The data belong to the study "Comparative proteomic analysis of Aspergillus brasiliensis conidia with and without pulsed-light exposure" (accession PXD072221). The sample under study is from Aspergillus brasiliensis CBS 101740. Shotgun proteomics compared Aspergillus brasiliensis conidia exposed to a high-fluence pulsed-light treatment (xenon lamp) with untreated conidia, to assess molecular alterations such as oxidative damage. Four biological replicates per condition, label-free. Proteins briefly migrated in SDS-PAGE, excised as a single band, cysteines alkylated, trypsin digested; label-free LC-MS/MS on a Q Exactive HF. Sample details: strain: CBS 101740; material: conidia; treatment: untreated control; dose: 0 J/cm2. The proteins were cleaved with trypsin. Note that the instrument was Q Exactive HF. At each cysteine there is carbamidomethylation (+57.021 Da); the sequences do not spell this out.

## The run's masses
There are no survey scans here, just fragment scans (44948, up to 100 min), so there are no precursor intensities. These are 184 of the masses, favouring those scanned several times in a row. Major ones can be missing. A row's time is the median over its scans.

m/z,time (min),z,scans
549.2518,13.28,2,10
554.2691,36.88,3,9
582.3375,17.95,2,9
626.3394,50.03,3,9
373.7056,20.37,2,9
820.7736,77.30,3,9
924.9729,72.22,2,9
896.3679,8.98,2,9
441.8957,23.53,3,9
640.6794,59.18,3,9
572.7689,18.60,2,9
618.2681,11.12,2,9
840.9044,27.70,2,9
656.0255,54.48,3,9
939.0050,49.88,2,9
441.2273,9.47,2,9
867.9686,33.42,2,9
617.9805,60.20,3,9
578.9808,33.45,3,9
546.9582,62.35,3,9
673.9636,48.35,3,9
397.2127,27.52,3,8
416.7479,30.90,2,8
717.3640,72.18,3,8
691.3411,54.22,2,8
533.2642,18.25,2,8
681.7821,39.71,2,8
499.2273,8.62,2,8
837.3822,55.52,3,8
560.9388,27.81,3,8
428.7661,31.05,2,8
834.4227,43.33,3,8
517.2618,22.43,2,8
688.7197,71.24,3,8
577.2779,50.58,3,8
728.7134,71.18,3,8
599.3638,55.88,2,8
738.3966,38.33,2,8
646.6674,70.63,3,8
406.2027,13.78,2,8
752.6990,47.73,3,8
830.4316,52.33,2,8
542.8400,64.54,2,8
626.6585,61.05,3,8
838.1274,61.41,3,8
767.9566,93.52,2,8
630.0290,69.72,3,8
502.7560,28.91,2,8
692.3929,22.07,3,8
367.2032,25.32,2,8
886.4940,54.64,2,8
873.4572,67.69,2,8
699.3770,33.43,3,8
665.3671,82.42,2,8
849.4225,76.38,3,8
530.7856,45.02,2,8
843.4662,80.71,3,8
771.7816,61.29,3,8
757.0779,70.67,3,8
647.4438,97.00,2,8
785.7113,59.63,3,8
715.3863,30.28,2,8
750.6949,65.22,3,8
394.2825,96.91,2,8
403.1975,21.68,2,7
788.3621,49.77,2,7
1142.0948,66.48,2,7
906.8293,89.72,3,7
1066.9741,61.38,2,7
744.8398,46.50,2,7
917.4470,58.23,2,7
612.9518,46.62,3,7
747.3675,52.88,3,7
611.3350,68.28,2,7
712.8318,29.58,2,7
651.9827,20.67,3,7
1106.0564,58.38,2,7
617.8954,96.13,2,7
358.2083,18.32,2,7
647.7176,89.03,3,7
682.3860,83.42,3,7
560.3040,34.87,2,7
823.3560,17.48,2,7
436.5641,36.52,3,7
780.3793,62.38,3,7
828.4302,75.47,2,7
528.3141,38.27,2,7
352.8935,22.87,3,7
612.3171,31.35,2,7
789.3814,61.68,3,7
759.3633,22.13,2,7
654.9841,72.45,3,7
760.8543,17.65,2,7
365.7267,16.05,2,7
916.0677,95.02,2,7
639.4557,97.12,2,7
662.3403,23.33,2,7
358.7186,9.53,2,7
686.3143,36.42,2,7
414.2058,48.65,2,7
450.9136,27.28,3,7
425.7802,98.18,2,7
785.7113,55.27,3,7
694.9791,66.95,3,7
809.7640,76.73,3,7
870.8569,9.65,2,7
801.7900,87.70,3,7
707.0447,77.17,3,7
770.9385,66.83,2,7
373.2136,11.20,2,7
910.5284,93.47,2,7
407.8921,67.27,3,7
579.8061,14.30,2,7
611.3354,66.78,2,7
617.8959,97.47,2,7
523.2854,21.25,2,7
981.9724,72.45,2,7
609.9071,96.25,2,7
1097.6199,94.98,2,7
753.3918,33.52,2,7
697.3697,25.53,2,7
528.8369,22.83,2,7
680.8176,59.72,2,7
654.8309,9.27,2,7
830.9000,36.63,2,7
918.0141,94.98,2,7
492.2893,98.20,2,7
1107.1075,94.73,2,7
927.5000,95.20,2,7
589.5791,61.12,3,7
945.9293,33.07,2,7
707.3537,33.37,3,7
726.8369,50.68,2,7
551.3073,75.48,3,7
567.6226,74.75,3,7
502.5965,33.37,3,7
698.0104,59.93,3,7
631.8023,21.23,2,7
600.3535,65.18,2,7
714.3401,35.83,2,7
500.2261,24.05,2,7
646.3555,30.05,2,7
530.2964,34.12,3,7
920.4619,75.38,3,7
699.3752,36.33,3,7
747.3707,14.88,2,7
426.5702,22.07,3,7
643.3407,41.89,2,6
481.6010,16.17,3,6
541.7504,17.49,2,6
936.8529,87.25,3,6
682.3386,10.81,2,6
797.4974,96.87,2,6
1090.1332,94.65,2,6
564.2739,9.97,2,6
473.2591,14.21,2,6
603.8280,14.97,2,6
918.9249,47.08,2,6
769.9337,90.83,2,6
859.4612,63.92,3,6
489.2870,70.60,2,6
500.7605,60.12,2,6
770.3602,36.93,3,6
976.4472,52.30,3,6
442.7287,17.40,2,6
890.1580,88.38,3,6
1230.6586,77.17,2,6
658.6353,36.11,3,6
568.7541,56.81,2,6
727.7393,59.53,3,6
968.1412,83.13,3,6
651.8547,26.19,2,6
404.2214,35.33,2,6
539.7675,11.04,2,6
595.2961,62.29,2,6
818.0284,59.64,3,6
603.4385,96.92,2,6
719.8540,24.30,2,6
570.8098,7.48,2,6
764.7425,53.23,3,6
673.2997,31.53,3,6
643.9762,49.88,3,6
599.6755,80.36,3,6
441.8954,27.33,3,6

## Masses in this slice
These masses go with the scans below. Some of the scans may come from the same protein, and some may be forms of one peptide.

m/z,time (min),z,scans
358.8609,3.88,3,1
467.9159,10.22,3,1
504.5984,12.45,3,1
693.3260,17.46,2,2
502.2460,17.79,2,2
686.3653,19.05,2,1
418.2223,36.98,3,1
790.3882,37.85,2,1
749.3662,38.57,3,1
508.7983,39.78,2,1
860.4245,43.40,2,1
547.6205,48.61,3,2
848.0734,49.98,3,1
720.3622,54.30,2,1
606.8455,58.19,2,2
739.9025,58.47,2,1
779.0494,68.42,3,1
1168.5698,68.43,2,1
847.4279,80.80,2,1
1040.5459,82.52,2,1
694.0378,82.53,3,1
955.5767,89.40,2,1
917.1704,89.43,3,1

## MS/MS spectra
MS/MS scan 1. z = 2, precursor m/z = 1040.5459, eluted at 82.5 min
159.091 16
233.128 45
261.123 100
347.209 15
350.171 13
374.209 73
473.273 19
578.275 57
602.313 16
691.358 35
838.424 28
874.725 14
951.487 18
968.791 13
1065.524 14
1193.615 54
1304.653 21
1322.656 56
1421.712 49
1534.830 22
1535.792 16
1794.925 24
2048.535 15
ID: ATIPYIVEGANLFITQDSK
Conf.: 0.90
From: NAD-specific glutamate dehydrogenase (ASPBRDRAFT_51188, A0A1L9UUL6)
Ion assignments: {"int PY-CO": 233.128, "int PY": 261.123, "int IPY": 374.209, "int PYIV": 473.273, "y5": 578.275, "int PYIVE": 602.313, "y6": 691.358, "y7": 838.424, "y11": 1193.615, "y12-H2O": 1304.653, "y12": 1322.656, "y13": 1421.712, "y14": 1534.830, "y16": 1794.925}

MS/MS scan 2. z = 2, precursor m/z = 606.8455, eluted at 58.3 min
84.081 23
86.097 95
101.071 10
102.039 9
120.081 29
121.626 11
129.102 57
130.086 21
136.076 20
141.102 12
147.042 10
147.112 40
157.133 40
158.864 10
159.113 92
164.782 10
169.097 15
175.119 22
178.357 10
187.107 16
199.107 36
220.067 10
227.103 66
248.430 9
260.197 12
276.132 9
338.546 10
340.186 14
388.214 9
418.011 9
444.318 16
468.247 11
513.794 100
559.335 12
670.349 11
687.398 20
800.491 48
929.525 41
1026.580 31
ID: SVPELQDALLK
Conf.: 0.99
From: Ubiquitin carboxyl-terminal hydrolase (ASPBRDRAFT_45288, A0A1L9UE68)
Ion assignments: {"immonium K-NH3": 84.081, "immonium L/I": 86.097, "immonium Q": 101.071, "y1-H2O": 129.102, "y1-NH3": 130.086, "y1": 147.112, "a2": 159.113, "b2-H2O": 169.097, "b2": 187.107, "int PE-CO": 199.107, "int PE": 227.103, "y2": 260.197, "int PEL": 340.186, "y4": 444.318, "int PELQ": 468.247, "y9++": 513.794, "y5": 559.335, "y6": 687.398, "y7": 800.491, "y8": 929.525, "y9": 1026.580}

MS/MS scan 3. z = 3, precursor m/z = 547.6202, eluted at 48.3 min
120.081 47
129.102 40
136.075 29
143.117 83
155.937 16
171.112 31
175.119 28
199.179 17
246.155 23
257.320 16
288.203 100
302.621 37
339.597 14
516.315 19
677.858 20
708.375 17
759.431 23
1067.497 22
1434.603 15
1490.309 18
ID: AVDPFDHVKDIDIR selected as M+1
Conf.: 0.90
From: Vacuolar protein sorting-associated protein 1 (ASPBRDRAFT_38116, A0A1L9UVP4)
Ion assignments: {"immonium F": 120.081, "a2": 143.117, "b2": 171.112, "y1": 175.119, "y2": 288.203, "y4": 516.315, "y11++": 677.858, "y6": 759.431}

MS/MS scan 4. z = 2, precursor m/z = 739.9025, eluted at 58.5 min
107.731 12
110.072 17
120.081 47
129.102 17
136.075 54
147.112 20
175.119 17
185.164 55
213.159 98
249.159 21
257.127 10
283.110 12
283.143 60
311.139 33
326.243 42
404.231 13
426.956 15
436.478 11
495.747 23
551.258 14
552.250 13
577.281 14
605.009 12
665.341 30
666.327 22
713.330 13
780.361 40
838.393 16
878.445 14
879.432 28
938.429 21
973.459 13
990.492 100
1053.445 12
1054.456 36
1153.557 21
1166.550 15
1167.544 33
ID: VILYPLNTESAMK
Conf.: 0.70
Also possible: another sequence or form [0.30]
From: Large ribosomal subunit protein uL23 N-terminal domain-containing protein (ASPBRDRAFT_199197, A0A1L9UAS4), if the peptide is right
Ion assignments: {"y1-H2O": 129.102, "immonium Y": 136.075, "y1": 147.112, "a2": 185.164, "b2": 213.159, "b3": 326.243, "y9++": 495.747, "y10++": 577.281, "y7": 780.361, "y9-NH3": 973.459, "y9": 990.492, "y10": 1153.557}

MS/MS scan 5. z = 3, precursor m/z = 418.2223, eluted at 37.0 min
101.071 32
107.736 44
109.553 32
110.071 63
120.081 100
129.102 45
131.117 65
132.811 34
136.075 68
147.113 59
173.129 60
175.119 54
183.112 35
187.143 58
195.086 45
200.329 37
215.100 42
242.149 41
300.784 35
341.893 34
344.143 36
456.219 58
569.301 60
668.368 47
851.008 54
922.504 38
ID: LQVDEVLDGHK
Conf.: 0.95
From: NAD-specific glutamate dehydrogenase (ASPBRDRAFT_51188, A0A1L9UUL6)
Ion assignments: {"immonium Q": 101.071, "immonium H": 110.071, "y1-H2O": 129.102, "y1": 147.113, "b2": 242.149, "int VDE": 344.143, "y4": 456.219, "y5": 569.301, "y6": 668.368}

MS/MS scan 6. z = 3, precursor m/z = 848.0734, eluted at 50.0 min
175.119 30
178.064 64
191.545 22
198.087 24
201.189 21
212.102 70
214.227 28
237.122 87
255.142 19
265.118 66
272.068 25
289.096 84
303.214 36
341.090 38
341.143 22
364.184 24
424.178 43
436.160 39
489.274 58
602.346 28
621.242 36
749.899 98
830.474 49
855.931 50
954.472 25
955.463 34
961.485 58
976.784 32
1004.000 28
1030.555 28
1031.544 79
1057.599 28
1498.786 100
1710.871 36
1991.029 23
ID: CQFANPNPDPNETNIDIIGEKR
Conf.: 0.90
From: NAD-specific glutamate dehydrogenase (ASPBRDRAFT_51188, A0A1L9UUL6)
Ion assignments: {"y1": 175.119, "int NP": 212.102, "b2-NH3": 272.068, "b2": 289.096, "y2": 303.214, "int PNE": 341.143, "b3": 436.160, "y4": 489.274, "b5": 621.242, "y13++": 749.899, "y7": 830.474, "y15++": 855.931, "y17++": 961.485, "y9": 1057.599, "y13": 1498.786, "y15": 1710.871}

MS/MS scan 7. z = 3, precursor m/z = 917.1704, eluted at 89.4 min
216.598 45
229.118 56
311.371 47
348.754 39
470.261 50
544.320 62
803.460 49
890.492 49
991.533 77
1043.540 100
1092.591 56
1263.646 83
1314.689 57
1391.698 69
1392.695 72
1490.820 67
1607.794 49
ID: DLGLALTAVQLYVGAGNTTSAITTLER selected as M+1
Conf.: 0.90
From: Signal recognition particle subunit SRP72 (ASPBRDRAFT_594660, A0A1L9UGV9)
Ion assignments: {"b2": 229.118, "b5": 470.261, "y7": 803.460, "y8": 890.492, "y9": 991.533, "y10": 1092.591, "y12": 1263.646, "y14": 1391.698, "y14 isotope": 1392.695}

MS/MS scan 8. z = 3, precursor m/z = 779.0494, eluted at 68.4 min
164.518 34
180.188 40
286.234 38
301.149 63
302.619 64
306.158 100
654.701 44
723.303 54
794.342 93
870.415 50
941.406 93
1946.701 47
ID: NSVISVAPSPTNNLFATGSGDMR
Conf.: 0.60
Also possible: another sequence or form [0.40]
From: Transcriptional repressor Tup1 N-terminal domain-containing protein (ASPBRDRAFT_77492, A0A1L9UC97), if the peptide is right
Ion assignments: {"b3": 301.149, "y2": 306.158, "y7": 723.303, "y8": 794.342, "y9": 941.406}

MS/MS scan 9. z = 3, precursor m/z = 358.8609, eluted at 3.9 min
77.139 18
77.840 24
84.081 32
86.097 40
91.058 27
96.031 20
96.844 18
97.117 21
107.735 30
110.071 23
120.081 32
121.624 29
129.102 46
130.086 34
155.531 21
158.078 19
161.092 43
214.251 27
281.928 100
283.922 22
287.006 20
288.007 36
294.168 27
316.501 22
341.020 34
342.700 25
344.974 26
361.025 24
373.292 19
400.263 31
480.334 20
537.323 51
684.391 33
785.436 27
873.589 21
ID: TSTTFHRPK
Conf.: 0.99
From: Large ribosomal subunit protein uL23 N-terminal domain-containing protein (ASPBRDRAFT_199197, A0A1L9UAS4)
Ion assignments: {"immonium K-NH3": 84.081, "immonium H": 110.071, "immonium F": 120.081, "y1-H2O": 129.102, "y1-NH3": 130.086, "a2": 161.092, "y5++": 342.700, "y3": 400.263, "y4": 537.323, "y5": 684.391, "y6": 785.436}

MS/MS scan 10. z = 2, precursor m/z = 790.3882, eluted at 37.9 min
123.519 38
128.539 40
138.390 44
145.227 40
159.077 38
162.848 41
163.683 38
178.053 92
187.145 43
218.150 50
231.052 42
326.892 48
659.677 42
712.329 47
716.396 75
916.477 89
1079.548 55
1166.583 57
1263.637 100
ID: ASASPSYAETVNNLR
Conf.: 0.90
From: Succinate--CoA ligase [ADP-forming] subunit alpha, mitochondrial (ASPBRDRAFT_132758, A0A1L9UAY3)
Ion assignments: {"b2": 159.077, "y6": 716.396, "y8": 916.477, "y9": 1079.548, "y10": 1166.583, "y11": 1263.637}

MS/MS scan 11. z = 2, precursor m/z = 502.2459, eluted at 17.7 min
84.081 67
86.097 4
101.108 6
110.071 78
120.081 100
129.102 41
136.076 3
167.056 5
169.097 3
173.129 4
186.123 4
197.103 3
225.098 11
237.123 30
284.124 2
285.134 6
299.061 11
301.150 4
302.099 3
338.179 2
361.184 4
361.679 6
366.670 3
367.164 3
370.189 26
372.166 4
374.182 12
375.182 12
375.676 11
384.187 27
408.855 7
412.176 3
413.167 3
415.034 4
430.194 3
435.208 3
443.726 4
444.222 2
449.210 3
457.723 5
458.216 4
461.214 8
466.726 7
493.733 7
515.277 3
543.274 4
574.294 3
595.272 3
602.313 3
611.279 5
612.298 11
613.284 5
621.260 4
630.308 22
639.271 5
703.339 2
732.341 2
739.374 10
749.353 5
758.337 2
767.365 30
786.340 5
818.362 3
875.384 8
ID: no peptide assigned

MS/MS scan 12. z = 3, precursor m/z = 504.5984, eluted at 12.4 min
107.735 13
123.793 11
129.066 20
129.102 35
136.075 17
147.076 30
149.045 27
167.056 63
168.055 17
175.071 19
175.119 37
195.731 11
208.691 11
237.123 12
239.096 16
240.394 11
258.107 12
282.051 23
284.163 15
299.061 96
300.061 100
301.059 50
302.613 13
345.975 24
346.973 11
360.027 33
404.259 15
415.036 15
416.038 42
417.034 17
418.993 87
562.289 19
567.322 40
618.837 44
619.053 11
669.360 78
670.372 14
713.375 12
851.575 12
ID: SSTLDRDAVYTKR
Conf.: 0.99
From: Ubiquitin carboxyl-terminal hydrolase (ASPBRDRAFT_45288, A0A1L9UE68)
Ion assignments: {"immonium Y": 136.075, "a2": 147.076, "b2": 175.071, "y1": 175.119, "b3-H2O": 258.107, "y4++": 284.163, "y3": 404.259, "y9++": 562.289, "y4": 567.322, "y10++": 618.837, "y11++": 669.360}

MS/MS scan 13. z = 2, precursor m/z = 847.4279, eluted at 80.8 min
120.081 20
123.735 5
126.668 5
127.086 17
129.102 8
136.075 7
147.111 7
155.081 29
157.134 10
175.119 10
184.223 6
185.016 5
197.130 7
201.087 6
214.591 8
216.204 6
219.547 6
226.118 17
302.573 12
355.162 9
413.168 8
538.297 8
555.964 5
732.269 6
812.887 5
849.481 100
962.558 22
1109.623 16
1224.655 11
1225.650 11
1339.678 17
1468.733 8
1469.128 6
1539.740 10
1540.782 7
ID: GPAEDDFLPTLSYLR
Conf.: 0.99
From: NAD-specific glutamate dehydrogenase (ASPBRDRAFT_51188, A0A1L9UUL6)
Ion assignments: {"immonium F": 120.081, "a2": 127.086, "immonium Y": 136.075, "b2": 155.081, "y1": 175.119, "int AE": 201.087, "b3": 226.118, "b4": 355.162, "int PAED": 413.168, "y4": 538.297, "b7": 732.269, "y7": 849.481, "y8": 962.558, "y9": 1109.623, "y10": 1224.655, "y10 isotope": 1225.650, "y11": 1339.678, "y12": 1468.733, "y13": 1539.740}

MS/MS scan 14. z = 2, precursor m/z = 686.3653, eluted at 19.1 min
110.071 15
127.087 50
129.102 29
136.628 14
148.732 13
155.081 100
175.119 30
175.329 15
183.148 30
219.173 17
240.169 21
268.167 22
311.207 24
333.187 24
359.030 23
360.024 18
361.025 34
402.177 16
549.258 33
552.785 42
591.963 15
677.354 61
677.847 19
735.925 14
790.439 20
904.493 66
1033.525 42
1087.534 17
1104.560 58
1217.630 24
ID: GPIAENIKSEASR
Conf.: 0.99
From: Reticulon-like protein (ASPBRDRAFT_73790, A0A1L9UNV0)
Ion assignments: {"a2": 127.087, "b2": 155.081, "y1": 175.119, "a3": 240.169, "b3": 268.167, "y3": 333.187, "y5": 549.258, "y10++": 552.785, "y6": 677.354, "precursor-NH3++": 677.847, "y7": 790.439, "y8": 904.493, "y9": 1033.525, "y10-NH3": 1087.534, "y10": 1104.560}

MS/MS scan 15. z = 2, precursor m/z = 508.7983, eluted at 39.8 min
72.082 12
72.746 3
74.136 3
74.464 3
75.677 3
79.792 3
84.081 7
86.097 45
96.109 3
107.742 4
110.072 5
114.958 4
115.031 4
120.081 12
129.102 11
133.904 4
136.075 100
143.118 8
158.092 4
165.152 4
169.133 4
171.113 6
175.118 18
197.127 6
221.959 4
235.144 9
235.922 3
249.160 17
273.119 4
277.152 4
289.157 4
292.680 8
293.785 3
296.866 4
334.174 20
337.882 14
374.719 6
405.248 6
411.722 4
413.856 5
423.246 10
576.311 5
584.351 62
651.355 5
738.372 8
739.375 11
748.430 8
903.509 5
ID: LGYVPVVNR
Conf.: 0.99
From: Vacuolar protein sorting-associated protein 1 (ASPBRDRAFT_38116, A0A1L9UVP4)
Ion assignments: {"immonium V": 72.082, "immonium L/I": 86.097, "immonium Y": 136.075, "a2": 143.118, "y1-NH3": 158.092, "int VP-CO": 169.133, "b2": 171.113, "y1": 175.118, "int VP": 197.127, "y2": 289.157, "y5++": 292.680, "b3": 334.174, "y5": 584.351, "y8": 903.509}

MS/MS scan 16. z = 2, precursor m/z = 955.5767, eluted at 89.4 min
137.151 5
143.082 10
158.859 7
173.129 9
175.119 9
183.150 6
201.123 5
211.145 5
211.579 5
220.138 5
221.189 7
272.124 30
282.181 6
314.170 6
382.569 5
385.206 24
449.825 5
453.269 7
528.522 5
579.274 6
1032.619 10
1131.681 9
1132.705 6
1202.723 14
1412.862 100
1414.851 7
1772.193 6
ID: AAELLPIAVQQLYVLLR
Conf.: 0.99
From: Signal recognition particle subunit SRP72 (ASPBRDRAFT_594660, A0A1L9UGV9)
Ion assignments: {"b2": 143.082, "y1": 175.119, "int LP-CO": 183.150, "int LP": 211.145, "b3": 272.124, "int PIA": 282.181, "int AEL": 314.170, "b4": 385.206, "int ELLP": 453.269, "y8": 1032.619, "y9": 1131.681, "y10": 1202.723, "y12": 1412.862}

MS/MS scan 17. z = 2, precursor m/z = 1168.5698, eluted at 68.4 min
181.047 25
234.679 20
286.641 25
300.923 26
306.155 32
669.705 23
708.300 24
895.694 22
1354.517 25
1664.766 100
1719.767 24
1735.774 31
ID: NSVISVAPSPTNNLFATGSGDMR selected as M+1
Conf.: 0.55
Also possible: another sequence or form [0.45]
From: Transcriptional repressor Tup1 N-terminal domain-containing protein (ASPBRDRAFT_77492, A0A1L9UC97), if the peptide is right
Ion assignments: {"y2": 306.155, "y16": 1664.766, "y17": 1735.774}

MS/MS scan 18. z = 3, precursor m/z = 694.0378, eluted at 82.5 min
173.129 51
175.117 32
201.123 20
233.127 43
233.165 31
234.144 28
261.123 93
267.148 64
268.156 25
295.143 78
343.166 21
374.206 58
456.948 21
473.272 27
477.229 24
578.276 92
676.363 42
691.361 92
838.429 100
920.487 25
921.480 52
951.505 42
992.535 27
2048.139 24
Same neutral mass as scan 1, at another charge and at about the same time. The peaks in common include scan 1's y5, y6 and y7.
ID: ATIPYIVEGANLFITQDSK
Conf.: 0.90
From: NAD-specific glutamate dehydrogenase (ASPBRDRAFT_51188, A0A1L9UUL6)
Ion assignments: {"y2": 234.144, "int IPY": 374.206, "int PYIV": 473.272, "y4": 477.229, "y5": 578.276, "y6": 691.361, "y7": 838.429, "y8": 951.505}

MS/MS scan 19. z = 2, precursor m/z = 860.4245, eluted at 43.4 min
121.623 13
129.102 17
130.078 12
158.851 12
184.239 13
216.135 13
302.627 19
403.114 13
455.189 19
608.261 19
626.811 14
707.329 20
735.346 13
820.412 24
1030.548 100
ID: FSPNNEPIIVSGSSDR selected as M+1
Conf.: 0.90
From: Uncharacterized protein (ASPBRDRAFT_35035, A0A1L9U4J6)
Ion assignments: {"int PNNE": 455.189, "y6": 608.261, "y7": 707.329, "y8": 820.412, "y10": 1030.548}

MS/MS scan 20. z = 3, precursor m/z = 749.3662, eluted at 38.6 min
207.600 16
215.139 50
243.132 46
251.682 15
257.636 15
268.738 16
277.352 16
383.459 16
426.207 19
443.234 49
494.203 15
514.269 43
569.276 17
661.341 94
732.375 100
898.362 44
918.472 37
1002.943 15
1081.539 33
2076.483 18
ID: LESPDGHKDSVYSVAFAPNGR
Conf.: 0.90
From: Transcriptional repressor Tup1 N-terminal domain-containing protein (ASPBRDRAFT_77492, A0A1L9UC97)
Ion assignments: {"a2": 215.139, "b2": 243.132, "y5++": 257.636, "y4-NH3": 426.207, "y4": 443.234, "y5": 514.269, "y6": 661.341, "y7": 732.375, "y9": 918.472, "y10": 1081.539}

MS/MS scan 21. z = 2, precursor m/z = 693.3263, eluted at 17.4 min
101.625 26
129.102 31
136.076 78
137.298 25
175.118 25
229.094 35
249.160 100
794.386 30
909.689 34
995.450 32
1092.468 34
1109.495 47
ID: YINNSTPGNSYR
Conf.: 0.90
From: NAD-specific glutamate dehydrogenase (ASPBRDRAFT_51188, A0A1L9UUL6)
Ion assignments: {"immonium Y": 136.076, "y1": 175.118, "int NN": 229.094, "a2": 249.160, "y7": 794.386, "y9": 995.450, "y10-NH3": 1092.468, "y10": 1109.495}

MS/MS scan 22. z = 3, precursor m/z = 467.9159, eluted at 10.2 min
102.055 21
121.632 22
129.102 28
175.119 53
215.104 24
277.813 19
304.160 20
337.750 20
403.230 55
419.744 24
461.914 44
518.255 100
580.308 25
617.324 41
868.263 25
ID: EIRKEEVDVER
Conf.: 0.99
From: Ubiquitin carboxyl-terminal hydrolase (ASPBRDRAFT_45288, A0A1L9UE68)
Ion assignments: {"a1": 102.055, "y1": 175.119, "int VD": 215.104, "y2": 304.160, "y3": 403.230, "precursor-H2O+++": 461.914, "y4": 518.255, "y9++": 580.308, "y5": 617.324}

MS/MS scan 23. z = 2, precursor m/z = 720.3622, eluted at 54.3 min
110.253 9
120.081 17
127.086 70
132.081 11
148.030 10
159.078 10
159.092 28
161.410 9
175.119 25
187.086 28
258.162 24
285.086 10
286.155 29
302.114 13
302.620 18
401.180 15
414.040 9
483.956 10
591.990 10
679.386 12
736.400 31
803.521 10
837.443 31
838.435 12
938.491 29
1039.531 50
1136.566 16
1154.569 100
ID: VWDTTTGYLVER
Conf.: 0.99
From: Transcriptional repressor Tup1 N-terminal domain-containing protein (ASPBRDRAFT_77492, A0A1L9UC97)
Ion assignments: {"int TG": 159.078, "immonium W": 159.092, "y1": 175.119, "a2": 258.162, "b2": 286.155, "int WD": 302.114, "b3": 401.180, "y5": 679.386, "y6": 736.400, "y7": 837.443, "y8": 938.491, "y9": 1039.531, "b10": 1136.566, "y10": 1154.569}

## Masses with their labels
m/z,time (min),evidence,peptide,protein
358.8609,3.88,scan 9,TSTTFHRPK,Large ribosomal subunit protein uL23 N-terminal domain-containing protein (A0A1L9UAS4)
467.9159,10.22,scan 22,EIRKEEVDVER,Ubiquitin carboxyl-terminal hydrolase (A0A1L9UE68)
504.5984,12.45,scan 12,SSTLDRDAVYTKR,Ubiquitin carboxyl-terminal hydrolase (A0A1L9UE68)
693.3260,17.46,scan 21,YINNSTPGNSYR,NAD-specific glutamate dehydrogenase (A0A1L9UUL6)
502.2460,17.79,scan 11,unassigned,-
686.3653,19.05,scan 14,GPIAENIKSEASR,Reticulon-like protein (A0A1L9UNV0)
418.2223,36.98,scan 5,LQVDEVLDGHK,NAD-specific glutamate dehydrogenase (A0A1L9UUL6)
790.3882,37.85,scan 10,ASASPSYAETVNNLR,"Succinate--CoA ligase [ADP-forming] subunit alpha, mitochondrial (A0A1L9UAY3)"
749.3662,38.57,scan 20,LESPDGHKDSVYSVAFAPNGR,Transcriptional repressor Tup1 N-terminal domain-containing protein (A0A1L9UC97)
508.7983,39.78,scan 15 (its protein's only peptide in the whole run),LGYVPVVNR,Vacuolar protein sorting-associated protein 1 (A0A1L9UVP4) (rests on one peptide)
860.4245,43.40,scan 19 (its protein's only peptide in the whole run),FSPNNEPIIVSGSSDR selected as M+1,Uncharacterized protein (A0A1L9U4J6) (rests on one peptide)
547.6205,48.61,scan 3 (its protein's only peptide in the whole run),AVDPFDHVKDIDIR selected as M+1,Vacuolar protein sorting-associated protein 1 (A0A1L9UVP4) (rests on one peptide)
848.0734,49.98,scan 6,CQFANPNPDPNETNIDIIGEKR,NAD-specific glutamate dehydrogenase (A0A1L9UUL6)
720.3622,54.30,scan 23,VWDTTTGYLVER,Transcriptional repressor Tup1 N-terminal domain-containing protein (A0A1L9UC97)
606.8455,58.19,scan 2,SVPELQDALLK,Ubiquitin carboxyl-terminal hydrolase (A0A1L9UE68)
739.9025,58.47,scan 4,VILYPLNTESAMK (uncertain),"Large ribosomal subunit protein uL23 N-terminal domain-containing protein (A0A1L9UAS4), if the peptide is right"
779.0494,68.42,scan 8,NSVISVAPSPTNNLFATGSGDMR (uncertain),"Transcriptional repressor Tup1 N-terminal domain-containing protein (A0A1L9UC97), if the peptide is right"
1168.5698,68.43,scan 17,NSVISVAPSPTNNLFATGSGDMR selected as M+1 (uncertain),"Transcriptional repressor Tup1 N-terminal domain-containing protein (A0A1L9UC97), if the peptide is right"
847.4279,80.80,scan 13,GPAEDDFLPTLSYLR,NAD-specific glutamate dehydrogenase (A0A1L9UUL6)
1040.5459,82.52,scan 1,ATIPYIVEGANLFITQDSK,NAD-specific glutamate dehydrogenase (A0A1L9UUL6)
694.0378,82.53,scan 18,ATIPYIVEGANLFITQDSK,NAD-specific glutamate dehydrogenase (A0A1L9UUL6)
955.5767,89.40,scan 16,AAELLPIAVQQLYVLLR,Signal recognition particle subunit SRP72 (A0A1L9UGV9)
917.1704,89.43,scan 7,DLGLALTAVQLYVGAGNTTSAITTLER selected as M+1,Signal recognition particle subunit SRP72 (A0A1L9UGV9)

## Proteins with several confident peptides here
- Scans 1, 5, 6, 13, 18 and 21: 5 peptides of NAD-specific glutamate dehydrogenase (ASPBRDRAFT_51188, A0A1L9UUL6). These scans cover residues 208-219, 245-266, 488-513 and 891-909 of its 1107 residues.
- Scans 2, 12 and 22: 3 peptides of Ubiquitin carboxyl-terminal hydrolase (ASPBRDRAFT_45288, A0A1L9UE68). These scans cover residues 131-141, 314-326 and 388-398 of its 574 residues.
- Scans 3 and 15: 2 peptides of Vacuolar protein sorting-associated protein 1 (ASPBRDRAFT_38116, A0A1L9UVP4). These scans cover residues 258-266 and 402-415 of its 696 residues.
- Scans 7 and 16: 2 peptides of Signal recognition particle subunit SRP72 (ASPBRDRAFT_594660, A0A1L9UGV9). These scans cover residues 213-229 and 370-396 of its 653 residues.
- Scans 20 and 23: 2 peptides of Transcriptional repressor Tup1 N-terminal domain-containing protein (ASPBRDRAFT_77492, A0A1L9UC97). These scans cover residues 441-473 of its 591 residues. Scans 8 and 17 may belong here too.